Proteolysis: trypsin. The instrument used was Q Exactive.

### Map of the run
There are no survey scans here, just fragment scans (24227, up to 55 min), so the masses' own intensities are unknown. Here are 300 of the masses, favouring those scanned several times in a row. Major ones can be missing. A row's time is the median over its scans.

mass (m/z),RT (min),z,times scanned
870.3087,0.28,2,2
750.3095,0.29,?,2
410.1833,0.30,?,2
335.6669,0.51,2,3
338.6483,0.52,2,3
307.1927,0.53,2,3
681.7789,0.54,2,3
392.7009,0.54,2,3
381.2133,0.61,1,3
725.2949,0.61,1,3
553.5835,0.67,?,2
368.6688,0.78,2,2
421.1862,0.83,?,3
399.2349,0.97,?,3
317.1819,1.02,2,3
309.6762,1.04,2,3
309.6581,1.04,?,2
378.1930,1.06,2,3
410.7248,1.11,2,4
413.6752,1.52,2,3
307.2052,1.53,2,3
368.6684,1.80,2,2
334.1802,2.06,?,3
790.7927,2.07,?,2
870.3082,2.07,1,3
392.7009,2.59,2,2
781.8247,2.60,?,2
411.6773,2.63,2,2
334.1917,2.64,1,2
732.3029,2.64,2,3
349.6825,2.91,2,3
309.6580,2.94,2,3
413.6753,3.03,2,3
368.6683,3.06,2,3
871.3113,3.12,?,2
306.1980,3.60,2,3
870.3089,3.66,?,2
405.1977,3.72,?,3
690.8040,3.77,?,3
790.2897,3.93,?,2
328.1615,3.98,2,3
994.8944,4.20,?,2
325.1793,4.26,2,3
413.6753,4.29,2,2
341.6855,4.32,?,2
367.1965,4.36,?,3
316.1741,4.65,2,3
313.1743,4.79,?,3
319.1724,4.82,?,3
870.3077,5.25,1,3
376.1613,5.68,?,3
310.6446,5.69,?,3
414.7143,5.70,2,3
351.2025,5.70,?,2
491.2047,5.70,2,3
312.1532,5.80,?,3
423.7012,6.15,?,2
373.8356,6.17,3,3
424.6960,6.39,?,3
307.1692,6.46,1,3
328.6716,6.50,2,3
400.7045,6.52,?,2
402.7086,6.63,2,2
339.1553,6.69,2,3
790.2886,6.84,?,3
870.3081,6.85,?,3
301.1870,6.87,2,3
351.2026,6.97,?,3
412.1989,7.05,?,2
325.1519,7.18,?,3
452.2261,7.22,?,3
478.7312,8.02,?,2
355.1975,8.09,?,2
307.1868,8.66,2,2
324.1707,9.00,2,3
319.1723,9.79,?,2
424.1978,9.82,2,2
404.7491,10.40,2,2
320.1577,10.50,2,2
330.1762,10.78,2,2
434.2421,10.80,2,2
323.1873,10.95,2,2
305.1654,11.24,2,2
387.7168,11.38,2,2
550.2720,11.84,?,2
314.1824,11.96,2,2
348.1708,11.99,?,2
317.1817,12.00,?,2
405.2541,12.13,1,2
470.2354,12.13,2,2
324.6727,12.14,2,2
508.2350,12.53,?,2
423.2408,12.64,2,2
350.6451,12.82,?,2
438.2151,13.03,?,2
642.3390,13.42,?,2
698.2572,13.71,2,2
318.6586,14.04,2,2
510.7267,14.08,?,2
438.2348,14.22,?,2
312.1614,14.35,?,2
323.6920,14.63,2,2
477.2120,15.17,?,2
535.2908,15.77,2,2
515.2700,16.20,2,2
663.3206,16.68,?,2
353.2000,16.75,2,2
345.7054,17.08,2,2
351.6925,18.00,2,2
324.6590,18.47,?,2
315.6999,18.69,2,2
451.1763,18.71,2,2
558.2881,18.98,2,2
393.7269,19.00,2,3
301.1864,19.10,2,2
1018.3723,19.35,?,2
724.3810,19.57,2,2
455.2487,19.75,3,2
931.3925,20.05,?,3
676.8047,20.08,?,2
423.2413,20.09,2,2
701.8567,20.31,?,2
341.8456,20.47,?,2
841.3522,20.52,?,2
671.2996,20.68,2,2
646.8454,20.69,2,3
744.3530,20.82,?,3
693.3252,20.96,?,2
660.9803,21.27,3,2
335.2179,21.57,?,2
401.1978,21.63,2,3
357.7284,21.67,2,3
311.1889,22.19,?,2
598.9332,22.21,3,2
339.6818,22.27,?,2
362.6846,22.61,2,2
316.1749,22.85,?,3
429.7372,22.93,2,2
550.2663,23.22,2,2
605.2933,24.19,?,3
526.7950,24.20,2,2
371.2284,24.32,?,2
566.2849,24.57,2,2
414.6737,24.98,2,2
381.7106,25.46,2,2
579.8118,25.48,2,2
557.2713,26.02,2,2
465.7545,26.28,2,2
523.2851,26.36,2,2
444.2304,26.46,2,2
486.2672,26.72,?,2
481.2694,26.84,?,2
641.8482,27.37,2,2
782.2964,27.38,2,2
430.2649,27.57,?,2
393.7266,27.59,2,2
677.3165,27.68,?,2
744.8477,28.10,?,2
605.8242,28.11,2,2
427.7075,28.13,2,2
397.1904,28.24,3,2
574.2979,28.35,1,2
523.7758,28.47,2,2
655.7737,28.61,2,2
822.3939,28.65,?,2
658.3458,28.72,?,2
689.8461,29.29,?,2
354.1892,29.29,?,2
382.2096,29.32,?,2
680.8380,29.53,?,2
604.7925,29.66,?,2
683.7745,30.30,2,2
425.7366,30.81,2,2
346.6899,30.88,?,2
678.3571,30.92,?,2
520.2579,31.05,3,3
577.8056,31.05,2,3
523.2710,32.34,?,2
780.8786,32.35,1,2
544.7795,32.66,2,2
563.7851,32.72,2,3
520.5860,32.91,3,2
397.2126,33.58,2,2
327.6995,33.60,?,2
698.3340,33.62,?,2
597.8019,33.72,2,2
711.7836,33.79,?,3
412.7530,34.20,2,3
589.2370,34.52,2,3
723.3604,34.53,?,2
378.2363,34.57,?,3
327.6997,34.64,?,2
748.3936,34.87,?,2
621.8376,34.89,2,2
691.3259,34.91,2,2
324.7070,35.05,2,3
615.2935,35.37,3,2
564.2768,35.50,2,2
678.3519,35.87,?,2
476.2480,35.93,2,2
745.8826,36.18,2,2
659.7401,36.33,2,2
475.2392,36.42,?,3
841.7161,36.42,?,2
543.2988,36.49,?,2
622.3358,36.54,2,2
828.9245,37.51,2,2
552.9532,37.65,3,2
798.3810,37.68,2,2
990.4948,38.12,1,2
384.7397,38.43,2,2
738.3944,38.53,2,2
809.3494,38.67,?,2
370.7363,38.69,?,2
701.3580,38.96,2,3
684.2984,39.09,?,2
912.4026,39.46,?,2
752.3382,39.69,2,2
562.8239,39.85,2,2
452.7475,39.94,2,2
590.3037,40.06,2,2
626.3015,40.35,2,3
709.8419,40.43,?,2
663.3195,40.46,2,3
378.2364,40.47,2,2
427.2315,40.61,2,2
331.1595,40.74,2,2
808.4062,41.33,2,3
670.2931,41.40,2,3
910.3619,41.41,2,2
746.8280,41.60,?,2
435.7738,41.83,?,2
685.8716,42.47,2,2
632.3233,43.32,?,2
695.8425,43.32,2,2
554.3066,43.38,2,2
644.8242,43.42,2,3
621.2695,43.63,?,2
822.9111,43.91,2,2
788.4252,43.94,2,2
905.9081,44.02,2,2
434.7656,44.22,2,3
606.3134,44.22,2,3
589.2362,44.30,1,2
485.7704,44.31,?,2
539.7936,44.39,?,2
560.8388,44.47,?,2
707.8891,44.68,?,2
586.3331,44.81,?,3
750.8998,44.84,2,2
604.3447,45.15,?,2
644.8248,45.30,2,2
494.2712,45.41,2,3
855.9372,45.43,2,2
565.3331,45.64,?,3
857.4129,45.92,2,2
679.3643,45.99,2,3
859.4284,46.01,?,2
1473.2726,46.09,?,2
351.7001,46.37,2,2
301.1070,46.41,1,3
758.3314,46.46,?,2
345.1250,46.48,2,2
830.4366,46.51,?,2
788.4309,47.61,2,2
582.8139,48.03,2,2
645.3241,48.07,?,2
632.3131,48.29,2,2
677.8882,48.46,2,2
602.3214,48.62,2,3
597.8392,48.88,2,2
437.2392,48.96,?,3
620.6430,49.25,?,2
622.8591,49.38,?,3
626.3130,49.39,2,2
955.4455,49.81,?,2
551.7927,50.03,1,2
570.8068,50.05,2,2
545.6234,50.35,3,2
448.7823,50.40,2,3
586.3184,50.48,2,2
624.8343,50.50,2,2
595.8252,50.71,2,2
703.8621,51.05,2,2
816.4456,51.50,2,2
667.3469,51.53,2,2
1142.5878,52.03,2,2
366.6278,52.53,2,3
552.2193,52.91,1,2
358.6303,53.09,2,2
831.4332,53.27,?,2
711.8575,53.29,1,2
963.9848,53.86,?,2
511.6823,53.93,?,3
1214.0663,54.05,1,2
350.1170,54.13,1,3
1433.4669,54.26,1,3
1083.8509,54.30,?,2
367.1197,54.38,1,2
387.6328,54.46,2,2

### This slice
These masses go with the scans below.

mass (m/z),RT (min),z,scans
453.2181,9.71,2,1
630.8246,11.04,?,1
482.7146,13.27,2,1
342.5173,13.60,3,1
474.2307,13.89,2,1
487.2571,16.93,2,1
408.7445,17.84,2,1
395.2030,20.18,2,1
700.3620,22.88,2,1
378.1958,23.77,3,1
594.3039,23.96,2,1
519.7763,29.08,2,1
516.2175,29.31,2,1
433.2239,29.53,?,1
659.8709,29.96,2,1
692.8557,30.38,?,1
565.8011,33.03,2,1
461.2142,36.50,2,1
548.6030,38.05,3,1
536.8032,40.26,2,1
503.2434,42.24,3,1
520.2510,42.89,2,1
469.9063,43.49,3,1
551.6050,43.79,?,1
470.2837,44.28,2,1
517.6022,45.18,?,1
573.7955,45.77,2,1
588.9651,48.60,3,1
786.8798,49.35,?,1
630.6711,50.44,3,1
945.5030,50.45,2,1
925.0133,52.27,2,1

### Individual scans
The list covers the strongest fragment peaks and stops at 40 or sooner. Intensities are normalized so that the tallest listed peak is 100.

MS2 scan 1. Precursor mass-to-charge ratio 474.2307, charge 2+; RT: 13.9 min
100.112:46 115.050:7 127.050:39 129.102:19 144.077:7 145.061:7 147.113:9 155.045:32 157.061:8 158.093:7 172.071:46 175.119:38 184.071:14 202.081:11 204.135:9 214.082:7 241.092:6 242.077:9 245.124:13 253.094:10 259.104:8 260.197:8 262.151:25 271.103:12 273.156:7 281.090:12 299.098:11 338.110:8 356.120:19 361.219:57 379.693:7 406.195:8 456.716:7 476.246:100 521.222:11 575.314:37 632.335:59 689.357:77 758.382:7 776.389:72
Ions assigned: y1 at 175.119, y2 at 262.151, y3 at 361.219, y4 at 476.246, y5 at 575.314, y6 at 632.335, y7 at 689.357, y8 at 776.389, b2 at 172.071, b3 at 259.104, y1-NH3 at 158.093, y2-NH3 at 245.124, y8-H2O at 758.382, y8-H2O^2 at 379.693, b2-NH3 at 155.045, b3-H2O at 241.092, b3-NH3 at 242.077, b4-NH3 at 299.098, b5-NH3 at 356.120, a2 at 144.077, int. GG at 115.050, int. SG-H2O at 127.050, int. SG at 145.061, int. NS-H2O at 184.071, int. NS at 202.081
Ranked matches: {"GNSGGVDVSR": "almost certain"}

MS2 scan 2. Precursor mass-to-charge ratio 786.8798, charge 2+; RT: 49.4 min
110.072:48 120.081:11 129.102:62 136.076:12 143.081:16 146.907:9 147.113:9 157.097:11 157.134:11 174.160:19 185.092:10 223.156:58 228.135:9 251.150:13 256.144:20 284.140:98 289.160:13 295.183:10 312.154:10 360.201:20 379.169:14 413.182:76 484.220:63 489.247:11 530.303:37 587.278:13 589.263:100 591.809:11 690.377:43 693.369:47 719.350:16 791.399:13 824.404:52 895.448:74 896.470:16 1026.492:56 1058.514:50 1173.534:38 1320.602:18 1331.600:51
Ions assigned: y2 at 289.160, y3 at 360.201, y5 at 530.303, y6 at 693.369, y7 at 824.404, y8 at 895.448, y9 at 1058.514, y10 at 1173.534, y10^2 at 587.278, y12 at 1331.600, b2 at 143.081, int. AVG at 228.135, immonium Y at 136.076
Ranked matches: {"AAVGTDYAMYAVANR": "almost certain"}

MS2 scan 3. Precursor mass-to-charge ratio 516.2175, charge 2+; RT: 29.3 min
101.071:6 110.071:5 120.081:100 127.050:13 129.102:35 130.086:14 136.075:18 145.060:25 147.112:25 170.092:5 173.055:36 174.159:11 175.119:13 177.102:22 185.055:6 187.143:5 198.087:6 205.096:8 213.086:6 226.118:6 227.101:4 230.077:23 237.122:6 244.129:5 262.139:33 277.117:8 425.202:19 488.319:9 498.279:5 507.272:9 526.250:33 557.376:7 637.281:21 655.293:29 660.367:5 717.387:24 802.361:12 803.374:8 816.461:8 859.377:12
Ions assigned: y1 at 147.112, y2 at 262.139, y3 at 425.202, y4 at 526.250, y5 at 655.293, y6 at 802.361, y7 at 859.377, b2 at 173.055, b3 at 230.077, y1-H2O at 129.102, y1-NH3 at 130.086, y2-H2O at 244.129, y5-H2O at 637.281, a2 at 145.060, int. GF-CO at 177.102, int. GF at 205.096, int. FE at 277.117, immonium F at 120.081, immonium Y at 136.075
Ranked matches: {"DGGFETYDK": "almost certain"}

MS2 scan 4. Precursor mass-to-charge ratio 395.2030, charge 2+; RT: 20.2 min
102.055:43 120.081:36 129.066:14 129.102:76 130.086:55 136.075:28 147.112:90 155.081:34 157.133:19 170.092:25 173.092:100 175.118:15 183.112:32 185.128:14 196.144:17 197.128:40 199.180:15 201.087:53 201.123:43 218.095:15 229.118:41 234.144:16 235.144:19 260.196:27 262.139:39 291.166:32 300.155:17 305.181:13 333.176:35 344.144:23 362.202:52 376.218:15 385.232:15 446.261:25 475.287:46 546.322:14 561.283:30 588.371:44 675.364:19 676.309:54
Ions assigned: y1 at 147.112, y3 at 333.176, y4 at 446.261, y5 at 561.283, y6 at 676.309, b2 at 229.118, b3 at 344.144, y1-H2O at 129.102, y1-NH3 at 130.086, a2 at 201.123, int. LEG at 300.155, immonium E at 102.055
Ranked matches: {"LDDLEGK": "highly likely"}

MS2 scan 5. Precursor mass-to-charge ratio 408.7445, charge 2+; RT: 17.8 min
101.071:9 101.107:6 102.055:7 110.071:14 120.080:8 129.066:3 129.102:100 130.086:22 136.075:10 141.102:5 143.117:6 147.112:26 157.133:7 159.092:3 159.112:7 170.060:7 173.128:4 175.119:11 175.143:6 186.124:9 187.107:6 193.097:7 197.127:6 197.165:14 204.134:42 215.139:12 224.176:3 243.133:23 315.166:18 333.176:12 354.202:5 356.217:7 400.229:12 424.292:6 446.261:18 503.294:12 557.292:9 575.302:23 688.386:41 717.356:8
Ions assigned: y1 at 147.112, y2 at 204.134, y3 at 333.176, y4 at 446.261, y5 at 575.302, y6 at 688.386, y1-H2O at 129.102, y1-NH3 at 130.086, y2-H2O at 186.124, y2-NH3 at 187.107, y3-H2O at 315.166, y5-H2O at 557.292, b2-H2O at 224.176, b3-NH3 at 354.202, a1 at 101.107, prec-NH3^2 at 400.229, int. LE-CO at 215.139, int. LE at 243.133, int. LEL at 356.217, immonium E at 102.055
Ranked matches: {"KLELEGK": "almost certain"}

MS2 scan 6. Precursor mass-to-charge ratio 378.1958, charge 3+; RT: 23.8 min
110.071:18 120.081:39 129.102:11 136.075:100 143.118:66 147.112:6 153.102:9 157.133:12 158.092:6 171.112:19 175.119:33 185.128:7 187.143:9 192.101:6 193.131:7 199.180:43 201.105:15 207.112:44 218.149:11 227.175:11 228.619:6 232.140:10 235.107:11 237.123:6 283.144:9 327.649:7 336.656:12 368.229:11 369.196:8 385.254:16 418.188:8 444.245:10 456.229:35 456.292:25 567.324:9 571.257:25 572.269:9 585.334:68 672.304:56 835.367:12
Ions assigned: y1 at 175.119, y2 at 232.140, y3 at 369.196, y4 at 456.229, y4^2 at 228.619, y5 at 571.257, y6 at 672.304, y6^2 at 336.656, y7 at 835.367, y7^2 at 418.188, b2 at 227.175, y1-NH3 at 158.092, y6-H2O^2 at 327.649, a2 at 199.180, int. LA-CO at 157.133, int. LA at 185.128, int. AY-CO at 207.112, int. AY at 235.107, immonium H at 110.071, immonium Y at 136.075
Ranked matches: {"LLAYTDSHGR": "almost certain"}

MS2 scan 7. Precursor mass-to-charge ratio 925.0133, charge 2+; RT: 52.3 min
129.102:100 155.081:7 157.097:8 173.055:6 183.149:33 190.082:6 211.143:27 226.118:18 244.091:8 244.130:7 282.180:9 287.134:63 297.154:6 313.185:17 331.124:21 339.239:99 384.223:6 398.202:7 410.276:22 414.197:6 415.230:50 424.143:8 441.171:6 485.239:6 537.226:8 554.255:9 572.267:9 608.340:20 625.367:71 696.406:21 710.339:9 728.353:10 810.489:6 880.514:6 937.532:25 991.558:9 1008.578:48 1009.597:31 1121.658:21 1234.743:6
Ions assigned: y2 at 190.082, y3 at 287.134, y4 at 415.230, y6 at 625.367, y7 at 696.406, y9 at 880.514, y10 at 937.532, y11 at 1008.578, y12 at 1121.658, y13 at 1234.743, b2 at 157.097, b3 at 244.130, b8 at 728.353, y2-NH3 at 173.055, y4-NH3 at 398.202, y6-NH3 at 608.340, y11-NH3 at 991.558, b3-H2O at 226.118, b4-H2O at 297.154, b8-H2O at 710.339, a2 at 129.102, int. PG at 155.081, int. PI-CO at 183.149, int. PI at 211.143, int. DQ at 244.091, int. LAP at 282.180, int. IAGA at 313.185, int. SAGD at 331.124, int. PIK at 339.239, int. APIK at 410.276, int. GDQL at 414.197
Ranked matches: {"GVSAGDQLIAGALAPIKPGN": "almost certain"}

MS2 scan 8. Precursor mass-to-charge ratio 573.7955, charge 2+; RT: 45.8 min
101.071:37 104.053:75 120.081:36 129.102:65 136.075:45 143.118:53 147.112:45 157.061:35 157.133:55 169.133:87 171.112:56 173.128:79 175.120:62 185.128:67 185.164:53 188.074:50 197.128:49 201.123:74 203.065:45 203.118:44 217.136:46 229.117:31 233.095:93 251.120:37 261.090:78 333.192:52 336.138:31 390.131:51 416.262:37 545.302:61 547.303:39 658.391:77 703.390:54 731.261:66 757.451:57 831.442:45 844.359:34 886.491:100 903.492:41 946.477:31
Ions assigned: y1 at 175.120, y3 at 416.262, y4 at 545.302, y5 at 658.391, y6 at 757.451, y7 at 886.491, b2 at 261.090, b3 at 390.131, a2 at 233.095, immonium Q at 101.071, immonium M at 104.053
Ranked matches: {"MEEVIEQLR": "highly likely"}

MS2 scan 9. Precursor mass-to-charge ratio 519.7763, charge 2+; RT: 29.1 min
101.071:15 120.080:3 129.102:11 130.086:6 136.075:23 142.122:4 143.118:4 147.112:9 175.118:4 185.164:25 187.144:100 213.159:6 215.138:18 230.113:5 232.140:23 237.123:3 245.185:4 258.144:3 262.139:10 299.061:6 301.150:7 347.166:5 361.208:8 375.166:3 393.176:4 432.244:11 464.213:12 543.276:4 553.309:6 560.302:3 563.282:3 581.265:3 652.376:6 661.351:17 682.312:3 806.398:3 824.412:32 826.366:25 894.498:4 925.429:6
Ions assigned: y1 at 147.112, y2 at 262.139, y3 at 361.208, y4 at 432.244, y5 at 560.302, y6 at 661.351, y7 at 824.412, b2 at 215.138, y1-H2O at 129.102, y1-NH3 at 130.086, y5-NH3 at 543.276, y7-H2O at 806.398, a2 at 187.144, int. TQ at 230.113, int. TQA at 301.150, int. YTQ-H2O at 375.166, int. YTQ at 393.176, int. YTQA at 464.213, immonium Q at 101.071, immonium Y at 136.075
Ranked matches: {"TLYTQAVDK": "almost certain"}

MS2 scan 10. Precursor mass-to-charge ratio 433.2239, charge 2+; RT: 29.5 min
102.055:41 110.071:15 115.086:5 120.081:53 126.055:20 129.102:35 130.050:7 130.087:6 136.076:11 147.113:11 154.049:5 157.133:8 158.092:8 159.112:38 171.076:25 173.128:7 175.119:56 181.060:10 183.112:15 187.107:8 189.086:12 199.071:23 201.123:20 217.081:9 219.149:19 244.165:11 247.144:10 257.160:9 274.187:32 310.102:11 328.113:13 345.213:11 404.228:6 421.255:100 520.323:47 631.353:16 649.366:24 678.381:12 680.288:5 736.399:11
Ions assigned: y1 at 175.119, y2 at 274.187, y3 at 421.255, y4 at 520.323, y5 at 649.366, y6 at 736.399, b2 at 217.081, y1-NH3 at 158.092, y2-NH3 at 257.160, y3-NH3 at 404.228, y5-H2O at 631.353, b2-H2O at 199.071, b3-H2O at 328.113, a1 at 102.055, a2 at 189.086, int. VF-CO at 219.149, int. VF at 247.144, immonium F at 120.081
Ranked matches: {"ESEVFVR": "almost certain"}

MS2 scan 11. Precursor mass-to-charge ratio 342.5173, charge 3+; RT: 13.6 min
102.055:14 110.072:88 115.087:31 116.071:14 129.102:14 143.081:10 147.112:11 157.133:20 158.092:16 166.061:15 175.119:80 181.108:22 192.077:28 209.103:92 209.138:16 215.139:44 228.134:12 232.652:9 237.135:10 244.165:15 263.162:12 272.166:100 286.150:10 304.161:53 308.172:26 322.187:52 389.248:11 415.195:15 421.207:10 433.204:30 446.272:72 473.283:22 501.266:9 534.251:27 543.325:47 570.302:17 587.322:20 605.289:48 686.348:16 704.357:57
Ions assigned: y1 at 175.119, y2 at 304.161, y3 at 433.204, y4 at 534.251, y5 at 605.289, y6 at 704.357, y7^2 at 421.207, b3 at 322.187, y1-NH3 at 158.092, y2-H2O at 286.150, y3-H2O at 415.195, y6-H2O at 686.348, a2 at 157.133, int. AH-CO at 181.108, int. AH at 209.103, int. HV-CO at 209.138, int. HV at 237.135, int. AHV at 308.172, immonium E at 102.055, immonium H at 110.072
Ranked matches: {"LAHVATEER": "almost certain"}

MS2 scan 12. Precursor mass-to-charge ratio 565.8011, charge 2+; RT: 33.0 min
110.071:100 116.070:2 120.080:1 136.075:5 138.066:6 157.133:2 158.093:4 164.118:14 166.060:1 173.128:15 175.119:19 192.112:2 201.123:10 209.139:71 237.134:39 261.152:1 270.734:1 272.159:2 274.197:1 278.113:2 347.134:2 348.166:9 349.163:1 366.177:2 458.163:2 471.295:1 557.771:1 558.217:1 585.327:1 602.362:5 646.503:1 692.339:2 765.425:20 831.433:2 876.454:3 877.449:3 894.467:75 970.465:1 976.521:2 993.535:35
Ions assigned: y1 at 175.119, y5 at 602.362, y6 at 765.425, y7 at 894.467, y8 at 993.535, b2 at 237.134, b3 at 366.177, y1-NH3 at 158.093, y4-NH3 at 471.295, y7-H2O at 876.454, b3-H2O at 348.166, a2 at 209.139, int. SL-CO at 173.128, int. SL at 201.123, int. YN at 278.113, immonium H at 110.071, immonium Y at 136.075
Ranked matches: {"HVEYNSLIR": "almost certain"}

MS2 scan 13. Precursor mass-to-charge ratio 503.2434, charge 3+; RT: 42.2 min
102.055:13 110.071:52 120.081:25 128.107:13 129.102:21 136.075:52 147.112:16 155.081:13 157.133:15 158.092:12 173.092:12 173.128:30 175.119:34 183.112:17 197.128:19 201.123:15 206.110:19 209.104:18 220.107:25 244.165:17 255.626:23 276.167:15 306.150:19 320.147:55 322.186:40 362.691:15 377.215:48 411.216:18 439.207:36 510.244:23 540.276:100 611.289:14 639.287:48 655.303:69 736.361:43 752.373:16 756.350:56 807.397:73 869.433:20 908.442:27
Ions assigned: y1 at 175.119, y2 at 276.167, y3 at 377.215, y4 at 540.276, y5 at 655.303, y6 at 756.350, y7 at 869.433, b2 at 155.081, b4 at 439.207, b4^2 at 220.107, b5 at 510.244, b5^2 at 255.626, b6 at 639.287, b6^2 at 320.147, b7 at 752.373, y1-NH3 at 158.092, a4 at 411.216, a6 at 611.289, int. HA at 209.104, immonium E at 102.055, immonium H at 110.071, immonium F at 120.081, immonium Y at 136.075
Ranked matches: {"PGFHAELTDYTTR": "almost certain"}

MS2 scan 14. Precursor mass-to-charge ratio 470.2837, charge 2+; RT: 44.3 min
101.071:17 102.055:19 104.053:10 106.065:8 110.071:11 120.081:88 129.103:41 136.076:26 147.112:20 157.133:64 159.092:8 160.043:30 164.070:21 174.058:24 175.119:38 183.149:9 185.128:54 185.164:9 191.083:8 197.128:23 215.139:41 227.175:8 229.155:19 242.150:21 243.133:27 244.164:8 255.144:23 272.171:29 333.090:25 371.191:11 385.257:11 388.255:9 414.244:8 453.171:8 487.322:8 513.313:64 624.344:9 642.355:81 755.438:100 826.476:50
Ions assigned: y1 at 175.119, y4 at 414.244, y5 at 513.313, y6 at 642.355, y7 at 755.438, y8 at 826.476, b2 at 185.128, y6-H2O at 624.344, a2 at 157.133, int. VP at 197.128, int. IE-CO at 215.139, int. IE at 243.133, immonium E at 102.055
Ranked matches: {"LAIEVPAAR": "almost certain"}

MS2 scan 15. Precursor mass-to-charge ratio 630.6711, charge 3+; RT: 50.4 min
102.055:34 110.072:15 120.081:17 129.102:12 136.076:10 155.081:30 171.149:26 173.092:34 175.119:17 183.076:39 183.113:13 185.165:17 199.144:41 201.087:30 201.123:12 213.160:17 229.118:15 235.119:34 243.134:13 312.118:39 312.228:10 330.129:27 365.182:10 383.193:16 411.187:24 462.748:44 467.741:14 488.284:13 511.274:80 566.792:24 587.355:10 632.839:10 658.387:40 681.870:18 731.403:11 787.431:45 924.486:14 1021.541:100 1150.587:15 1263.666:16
Ions assigned: y1 at 175.119, y4 at 488.284, y5 at 587.355, y6 at 658.387, y7 at 787.431, y8 at 924.486, y8^2 at 462.748, y9 at 1021.541, y9^2 at 511.274, y10 at 1150.587, y11 at 1263.666, y12^2 at 681.870, y13^2 at 731.403, b2 at 201.087, b3 at 330.129, y10-H2O^2 at 566.792, b2-H2O at 183.076, b3-H2O at 312.118, b4-H2O at 411.187, a1 at 102.055, a2 at 173.092, int. VV-CO at 171.149, int. VL-CO at 185.165, int. VV at 199.144, int. EV-CO at 201.123, int. VL at 213.160, int. EV at 229.118, int. PH at 235.119, int. LE at 243.134, int. VVL at 312.228, immonium H at 110.072
Ranked matches: {"EAEVVVLEPHEAVLAER": "almost certain"}

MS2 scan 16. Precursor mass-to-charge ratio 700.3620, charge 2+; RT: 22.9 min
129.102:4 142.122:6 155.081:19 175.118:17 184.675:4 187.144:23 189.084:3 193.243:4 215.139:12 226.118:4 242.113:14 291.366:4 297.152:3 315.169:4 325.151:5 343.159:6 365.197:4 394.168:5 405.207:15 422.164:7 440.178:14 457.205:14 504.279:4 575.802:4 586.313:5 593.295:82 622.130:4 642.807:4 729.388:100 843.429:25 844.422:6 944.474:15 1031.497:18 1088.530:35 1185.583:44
Ions assigned: y1 at 175.118, y3 at 405.207, y4 at 504.279, y6 at 729.388, y6^2 at 365.197, y7 at 843.429, y8 at 944.474, y10 at 1088.530, y11 at 1185.583, y11^2 at 593.295, b2 at 215.139, a2 at 187.144, int. PG at 155.081, int. PQ at 226.118, int. PGS at 242.113, int. TPGS at 343.159, int. PGSTN at 457.205
Ranked matches: {"ITPGSTNPQVTER": "almost certain"}

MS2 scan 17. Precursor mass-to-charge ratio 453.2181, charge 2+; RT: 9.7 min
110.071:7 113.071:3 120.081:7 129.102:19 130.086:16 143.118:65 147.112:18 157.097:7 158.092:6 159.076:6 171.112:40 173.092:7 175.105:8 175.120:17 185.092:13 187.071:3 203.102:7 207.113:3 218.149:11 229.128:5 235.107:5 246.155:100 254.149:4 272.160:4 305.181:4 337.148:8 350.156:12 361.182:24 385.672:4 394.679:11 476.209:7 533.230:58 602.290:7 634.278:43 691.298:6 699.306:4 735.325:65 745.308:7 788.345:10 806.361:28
Ions assigned: y1 at 175.120, y2 at 246.155, y3 at 361.182, y4 at 476.209, y5 at 533.230, y6 at 634.278, y7 at 735.325, y8 at 806.361, b2 at 171.112, b3 at 272.160, y1-NH3 at 158.092, y2-NH3 at 229.128, y8-H2O at 788.345, y8-H2O^2 at 394.679, b3-H2O at 254.149, a2 at 143.118, int. TG at 159.076, int. AT at 173.092, int. TT-H2O at 185.092, int. DA at 187.071, int. TT at 203.102
Ranked matches: {"VATTGDDAR": "almost certain"}

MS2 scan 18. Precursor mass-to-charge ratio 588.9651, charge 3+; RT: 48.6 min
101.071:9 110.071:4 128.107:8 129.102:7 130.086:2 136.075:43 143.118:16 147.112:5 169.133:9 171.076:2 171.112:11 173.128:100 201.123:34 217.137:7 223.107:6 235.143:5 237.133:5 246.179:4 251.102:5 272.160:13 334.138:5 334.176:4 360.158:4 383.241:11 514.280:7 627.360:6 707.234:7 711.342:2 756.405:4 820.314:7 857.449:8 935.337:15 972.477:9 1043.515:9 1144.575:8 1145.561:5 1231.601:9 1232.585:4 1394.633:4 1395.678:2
Ions assigned: y1 at 147.112, y2 at 246.179, y3 at 383.241, y4 at 514.280, y5 at 627.360, y6 at 756.405, y7 at 857.449, y8 at 972.477, y9 at 1043.515, y10 at 1144.575, y11 at 1231.601, b2 at 201.123, b3 at 272.160, y1-H2O at 129.102, y1-NH3 at 130.086, a2 at 173.128, int. VA-CO at 143.118, int. VA at 171.112, int. YS-CO at 223.107, int. HV at 237.133, int. YS at 251.102, int. AVY at 334.176, immonium H at 110.071, immonium Y at 136.075
Ranked matches: {"TVAVYSTADTELMHVK": "almost certain"}

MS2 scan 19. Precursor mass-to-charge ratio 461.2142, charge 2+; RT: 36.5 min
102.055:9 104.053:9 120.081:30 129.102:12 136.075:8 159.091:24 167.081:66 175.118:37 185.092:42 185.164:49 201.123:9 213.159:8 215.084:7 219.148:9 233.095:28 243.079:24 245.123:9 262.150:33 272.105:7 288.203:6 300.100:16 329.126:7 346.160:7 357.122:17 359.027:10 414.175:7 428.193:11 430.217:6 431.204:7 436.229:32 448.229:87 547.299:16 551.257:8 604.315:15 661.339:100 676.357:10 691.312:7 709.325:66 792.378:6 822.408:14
Ions assigned: y1 at 175.118, y2 at 262.150, y3 at 448.229, y4 at 547.299, y5 at 604.315, y6 at 661.339, y7 at 792.378, y2-NH3 at 245.123, y3-H2O at 430.217, y3-NH3 at 431.204, b2-H2O at 243.079, b3-H2O at 300.100, b4-H2O at 357.122, a1 at 102.055, a2 at 233.095, immonium M at 104.053, immonium W at 159.091
Ranked matches: {"EMGGVWSR": "almost certain"}

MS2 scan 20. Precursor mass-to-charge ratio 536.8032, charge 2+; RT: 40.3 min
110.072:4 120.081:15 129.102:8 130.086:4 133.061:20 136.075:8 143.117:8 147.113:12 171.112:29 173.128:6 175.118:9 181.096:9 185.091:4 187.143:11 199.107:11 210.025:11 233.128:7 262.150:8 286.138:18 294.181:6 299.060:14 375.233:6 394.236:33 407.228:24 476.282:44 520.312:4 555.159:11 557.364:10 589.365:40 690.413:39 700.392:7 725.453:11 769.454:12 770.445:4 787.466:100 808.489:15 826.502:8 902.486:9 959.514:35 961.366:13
Ions assigned: y1 at 175.118, y2 at 262.150, y3 at 375.233, y4 at 476.282, y5 at 589.365, y6 at 690.413, y7 at 787.466, y7^2 at 394.236, y8 at 902.486, y9 at 959.514, b2 at 171.112, b3 at 286.138, y7-H2O at 769.454, y7-NH3 at 770.445, a2 at 143.117, int. PT-H2O at 181.096, int. PT at 199.107
Ranked matches: {"IGDPTLTISR": "almost certain"}

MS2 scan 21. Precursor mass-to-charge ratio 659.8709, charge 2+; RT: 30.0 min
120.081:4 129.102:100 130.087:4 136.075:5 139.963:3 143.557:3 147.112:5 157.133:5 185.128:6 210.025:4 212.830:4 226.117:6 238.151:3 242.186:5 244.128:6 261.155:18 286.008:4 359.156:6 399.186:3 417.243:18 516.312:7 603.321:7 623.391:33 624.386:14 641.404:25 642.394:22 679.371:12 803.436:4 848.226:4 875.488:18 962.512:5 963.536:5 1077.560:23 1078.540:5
Ions assigned: y1 at 147.112, y2 at 261.155, y4 at 417.243, y5 at 516.312, y6 at 679.371, y8 at 875.488, y9 at 962.512, y10 at 1077.560, y11^2 at 603.321, b2 at 242.186, b7 at 803.436, y1-H2O at 129.102, y1-NH3 at 130.087, y2-NH3 at 244.128, int. DSPV at 399.186, immonium Y at 136.075
Ranked matches: {"LKDSPVYVGVNK": "almost certain"}

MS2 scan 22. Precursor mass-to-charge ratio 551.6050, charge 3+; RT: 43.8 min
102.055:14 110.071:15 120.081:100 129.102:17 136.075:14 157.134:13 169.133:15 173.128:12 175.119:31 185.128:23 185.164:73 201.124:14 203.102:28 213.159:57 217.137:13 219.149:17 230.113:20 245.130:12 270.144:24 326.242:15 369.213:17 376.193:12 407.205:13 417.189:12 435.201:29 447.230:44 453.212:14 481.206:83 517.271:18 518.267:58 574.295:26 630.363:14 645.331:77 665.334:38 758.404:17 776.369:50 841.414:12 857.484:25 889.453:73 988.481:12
Ions assigned: y1 at 175.119, y3 at 376.193, y4 at 447.230, y5 at 518.267, y6 at 665.334, b8-H2O at 841.414, immonium E at 102.055, immonium H at 110.071, immonium F at 120.081
Ranked matches: {"TFAHSTLTEFAANSR": "highly likely"}

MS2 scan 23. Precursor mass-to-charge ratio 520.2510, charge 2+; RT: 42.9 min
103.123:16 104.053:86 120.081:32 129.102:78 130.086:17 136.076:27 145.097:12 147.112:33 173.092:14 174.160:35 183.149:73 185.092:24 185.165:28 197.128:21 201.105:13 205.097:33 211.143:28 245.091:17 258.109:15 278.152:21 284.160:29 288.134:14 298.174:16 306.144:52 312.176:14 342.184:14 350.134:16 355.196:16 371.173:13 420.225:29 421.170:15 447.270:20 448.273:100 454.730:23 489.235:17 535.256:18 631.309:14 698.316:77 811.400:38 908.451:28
Ions assigned: y1 at 147.112, y2 at 278.152, y4 at 420.225, y5 at 535.256, y6 at 698.316, y7 at 811.400, y8 at 908.451, y8^2 at 454.730, b3 at 342.184, y1-H2O at 129.102, y1-NH3 at 130.086, a2 at 201.105, int. DAA at 258.109, int. YDA at 350.134, int. YDAA at 421.170, int. PIYD at 489.235, int. PIYDAA at 631.309, immonium M at 104.053, immonium Y at 136.076
Ranked matches: {"MPIYDAAMK": "almost certain"}

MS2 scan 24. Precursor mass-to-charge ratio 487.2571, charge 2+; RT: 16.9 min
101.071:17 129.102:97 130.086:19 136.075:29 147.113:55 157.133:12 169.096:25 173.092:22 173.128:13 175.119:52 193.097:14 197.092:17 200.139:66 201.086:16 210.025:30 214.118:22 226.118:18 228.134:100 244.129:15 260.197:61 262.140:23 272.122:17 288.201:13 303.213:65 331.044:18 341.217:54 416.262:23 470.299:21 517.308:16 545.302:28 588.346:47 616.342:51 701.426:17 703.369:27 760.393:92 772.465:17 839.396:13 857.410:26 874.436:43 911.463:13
Ions assigned: y1 at 175.119, y2 at 288.201, y3 at 416.262, y4 at 545.302, y5 at 616.342, y6 at 703.369, y7 at 760.393, y8 at 874.436, b2 at 214.118, y8-NH3 at 857.410, b2-NH3 at 197.092, immonium Q at 101.071
Ranked matches: {"VNGSAEQLR": "almost certain"}

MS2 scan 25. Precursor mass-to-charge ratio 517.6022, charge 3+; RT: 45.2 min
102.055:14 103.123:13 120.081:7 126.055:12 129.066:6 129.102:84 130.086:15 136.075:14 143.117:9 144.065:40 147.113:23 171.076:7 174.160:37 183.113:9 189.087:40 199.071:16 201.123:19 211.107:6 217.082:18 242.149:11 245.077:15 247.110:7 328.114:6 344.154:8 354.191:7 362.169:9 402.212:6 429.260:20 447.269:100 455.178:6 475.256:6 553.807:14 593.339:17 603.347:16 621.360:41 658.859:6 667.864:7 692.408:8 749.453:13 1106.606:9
Ions assigned: y1 at 147.113, y5 at 621.360, y6 at 749.453, y9 at 1106.606, y9^2 at 553.807, y10^2 at 603.347, y11^2 at 667.864, b2 at 217.082, y1-H2O at 129.102, y1-NH3 at 130.086, y11-H2O^2 at 658.859, b2-H2O at 199.071, b3-H2O at 328.114, a2 at 189.087, int. PTY at 362.169, int. PTYL at 475.256, immonium E at 102.055, immonium Y at 136.075
Ranked matches: {"DTEVDELKPTYLK": "almost certain"}

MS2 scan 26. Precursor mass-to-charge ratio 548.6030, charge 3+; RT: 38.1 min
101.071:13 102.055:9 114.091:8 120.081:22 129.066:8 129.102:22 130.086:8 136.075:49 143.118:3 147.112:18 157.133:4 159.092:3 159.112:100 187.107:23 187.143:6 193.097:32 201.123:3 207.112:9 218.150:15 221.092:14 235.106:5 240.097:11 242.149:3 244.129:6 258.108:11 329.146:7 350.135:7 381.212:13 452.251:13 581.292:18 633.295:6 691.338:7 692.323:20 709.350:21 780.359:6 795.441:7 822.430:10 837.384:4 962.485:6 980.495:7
Ions assigned: y1 at 147.112, y2 at 218.150, y3 at 381.212, y4 at 452.251, y5 at 581.292, y6 at 709.350, y7 at 822.430, y9 at 980.495, b2 at 187.107, b3 at 244.129, y1-H2O at 129.102, y1-NH3 at 130.086, y2-NH3 at 201.123, y6-H2O at 691.338, y6-NH3 at 692.323, y9-H2O at 962.485, a2 at 159.112, int. GY-CO at 193.097, int. AY-CO at 207.112, int. GY at 221.092, int. AY at 235.106, int. EQ-H2O at 240.097, int. IQ at 242.149, int. EQ at 258.108, int. QEA at 329.146, int. GYE at 350.135, immonium Q at 101.071, immonium E at 102.055, immonium Y at 136.075
Ranked matches: {"SVGYEQGTIQEAYAK": "almost certain"}

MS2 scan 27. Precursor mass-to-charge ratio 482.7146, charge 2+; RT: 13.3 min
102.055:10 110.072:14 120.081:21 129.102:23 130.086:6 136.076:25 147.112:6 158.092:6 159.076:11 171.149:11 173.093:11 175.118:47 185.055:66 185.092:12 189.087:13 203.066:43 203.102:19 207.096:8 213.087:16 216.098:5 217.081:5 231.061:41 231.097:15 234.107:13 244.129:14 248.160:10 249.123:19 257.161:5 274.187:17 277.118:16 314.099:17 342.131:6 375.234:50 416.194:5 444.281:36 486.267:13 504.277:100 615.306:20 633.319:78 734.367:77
Ions assigned: y1 at 175.118, y2 at 274.187, y3 at 375.234, y4 at 504.277, y5 at 633.319, y6 at 734.367, b2 at 231.061, y1-NH3 at 158.092, y2-NH3 at 257.161, y4-H2O at 486.267, y4-NH3^2 at 244.129, y5-H2O at 615.306, y7-H2O^2 at 416.194, b3-H2O at 314.099, a2 at 203.066, int. DT-CO at 189.087, int. TE-CO at 203.102, int. TE-H2O at 213.087, int. DT at 217.081, int. TE at 231.097, immonium E at 102.055
Ranked matches: {"DDTEETVR": "almost certain"}

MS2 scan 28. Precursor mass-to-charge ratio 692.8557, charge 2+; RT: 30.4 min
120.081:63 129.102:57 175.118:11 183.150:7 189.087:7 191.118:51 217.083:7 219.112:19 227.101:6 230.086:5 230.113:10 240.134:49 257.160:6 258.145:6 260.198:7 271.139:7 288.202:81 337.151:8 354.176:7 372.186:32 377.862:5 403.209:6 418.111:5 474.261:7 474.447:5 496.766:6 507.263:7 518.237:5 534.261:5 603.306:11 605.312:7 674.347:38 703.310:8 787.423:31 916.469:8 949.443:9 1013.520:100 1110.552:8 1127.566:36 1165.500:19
Ions assigned: y1 at 175.118, y2 at 288.202, y4 at 474.261, y5 at 603.306, y6 at 674.347, y7 at 787.423, y8 at 916.469, y9 at 1013.520, y9^2 at 507.263, y10 at 1127.566, b2 at 258.145, b3 at 372.186, y10-NH3 at 1110.552, b2-H2O at 240.134, b3-H2O at 354.176, int. PE at 227.101
Ranked matches: {"EKNPELAEADLR": "almost certain"}

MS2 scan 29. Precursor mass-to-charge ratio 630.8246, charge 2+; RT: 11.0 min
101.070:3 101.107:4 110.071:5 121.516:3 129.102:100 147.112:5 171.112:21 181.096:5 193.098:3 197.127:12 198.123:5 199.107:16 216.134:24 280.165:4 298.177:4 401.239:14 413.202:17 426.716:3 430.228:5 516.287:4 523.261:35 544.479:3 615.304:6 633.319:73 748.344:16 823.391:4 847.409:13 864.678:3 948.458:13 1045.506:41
Ions assigned: y1 at 147.112, y6 at 633.319, y7 at 748.344, y8 at 847.409, y9 at 948.458, y10 at 1045.506, y10^2 at 523.261, b2 at 216.134, y1-H2O at 129.102, y6-H2O at 615.304, b2-H2O at 198.123, b2-NH3 at 199.107, int. PTVD at 413.202, immonium K at 101.107
Ranked matches: {"SKPTVDPTSNSK": "almost certain"}

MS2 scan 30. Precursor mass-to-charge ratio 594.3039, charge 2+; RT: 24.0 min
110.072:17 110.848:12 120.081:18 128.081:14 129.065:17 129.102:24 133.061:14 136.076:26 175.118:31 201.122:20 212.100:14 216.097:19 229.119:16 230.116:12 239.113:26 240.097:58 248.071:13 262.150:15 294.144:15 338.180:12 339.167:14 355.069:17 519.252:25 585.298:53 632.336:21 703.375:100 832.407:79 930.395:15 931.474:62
Ions assigned: y1 at 175.118, y2 at 262.150, y4 at 519.252, y5 at 632.336, y6 at 703.375, y7 at 832.407, y8 at 931.474, b2-H2O at 239.113, b2-NH3 at 240.097, b3-H2O at 338.180, b3-NH3 at 339.167, prec-H2O^2 at 585.298, int. VE-CO at 201.122, int. QS at 216.097, int. VE at 229.119
Ranked matches: {"QQVEALEQSR": "almost certain"}

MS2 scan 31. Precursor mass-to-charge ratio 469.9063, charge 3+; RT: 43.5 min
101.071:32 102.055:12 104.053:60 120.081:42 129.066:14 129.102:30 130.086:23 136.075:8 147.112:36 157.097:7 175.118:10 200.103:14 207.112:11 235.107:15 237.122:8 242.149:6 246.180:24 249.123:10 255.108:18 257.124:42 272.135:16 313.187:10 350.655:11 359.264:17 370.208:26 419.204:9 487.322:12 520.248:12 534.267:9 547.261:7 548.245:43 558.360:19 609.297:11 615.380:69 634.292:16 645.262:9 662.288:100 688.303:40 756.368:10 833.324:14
Ions assigned: y1 at 147.112, y2 at 246.180, y3 at 359.264, y4 at 487.322, y5 at 558.360, y6 at 615.380, b2 at 272.135, b3 at 419.204, b4 at 548.245, b5 at 662.288, y1-H2O at 129.102, y1-NH3 at 130.086, b2-NH3 at 255.108, b5-NH3 at 645.262, b7-NH3 at 833.324, a4 at 520.248, a5 at 634.292, int. GA at 129.066, int. AQ at 200.103, int. QL at 242.149, int. GAQ at 257.124, int. AQL at 313.187, int. GAQL at 370.208, int. RFEN at 547.261, immonium Q at 101.071, immonium E at 102.055, immonium M at 104.053, immonium F at 120.081
Ranked matches: {"DRFENMGAQLVK": "almost certain"}

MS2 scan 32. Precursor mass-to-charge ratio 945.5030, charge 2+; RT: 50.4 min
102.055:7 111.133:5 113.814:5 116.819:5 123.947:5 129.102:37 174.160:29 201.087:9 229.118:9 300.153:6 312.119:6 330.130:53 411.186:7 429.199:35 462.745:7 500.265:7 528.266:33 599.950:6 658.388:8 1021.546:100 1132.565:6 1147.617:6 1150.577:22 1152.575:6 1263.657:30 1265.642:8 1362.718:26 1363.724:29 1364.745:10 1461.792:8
The same neutral mass as scan 15, at another charge and at about the same time. Shared peaks include scan 15's b2, b3, y6, y8^2, y9, y10 and y11.
Ions assigned: y6 at 658.388, y8^2 at 462.745, y9 at 1021.546, y10 at 1150.577, y11 at 1263.657, y12 at 1362.718, y13 at 1461.792, b2 at 201.087, b3 at 330.130, b4 at 429.199, b5 at 528.266, y10-H2O at 1132.565, b3-H2O at 312.119, b4-H2O at 411.186, a1 at 102.055, int. EV at 229.118, int. AEV at 300.153, y12+i at 1363.724
Ranked matches: {"EAEVVVLEPHEAVLAER": "almost certain"}

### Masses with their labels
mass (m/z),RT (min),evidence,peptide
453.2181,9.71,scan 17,VATTGDDAR
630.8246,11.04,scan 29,SKPTVDPTSNSK
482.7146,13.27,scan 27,DDTEETVR
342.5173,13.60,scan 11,LAHVATEER
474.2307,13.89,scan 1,GNSGGVDVSR
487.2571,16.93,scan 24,VNGSAEQLR
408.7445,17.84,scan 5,KLELEGK
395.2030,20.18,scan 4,LDDLEGK
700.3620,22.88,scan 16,ITPGSTNPQVTER
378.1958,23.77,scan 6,LLAYTDSHGR
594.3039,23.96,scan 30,QQVEALEQSR
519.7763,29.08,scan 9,TLYTQAVDK
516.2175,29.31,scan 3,DGGFETYDK
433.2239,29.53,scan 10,ESEVFVR
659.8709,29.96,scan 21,LKDSPVYVGVNK
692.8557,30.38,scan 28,EKNPELAEADLR
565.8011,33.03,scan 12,HVEYNSLIR
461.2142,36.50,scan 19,EMGGVWSR
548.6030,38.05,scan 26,SVGYEQGTIQEAYAK
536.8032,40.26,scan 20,IGDPTLTISR
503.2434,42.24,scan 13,PGFHAELTDYTTR
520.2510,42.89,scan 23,MPIYDAAMK
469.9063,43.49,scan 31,DRFENMGAQLVK
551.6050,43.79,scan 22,TFAHSTLTEFAANSR
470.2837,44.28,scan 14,LAIEVPAAR
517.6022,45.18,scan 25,DTEVDELKPTYLK
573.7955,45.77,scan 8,MEEVIEQLR
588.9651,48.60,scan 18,TVAVYSTADTELMHVK
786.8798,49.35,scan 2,AAVGTDYAMYAVANR
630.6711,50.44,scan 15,EAEVVVLEPHEAVLAER
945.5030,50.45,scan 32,EAEVVVLEPHEAVLAER
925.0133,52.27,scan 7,GVSAGDQLIAGALAPIKPGN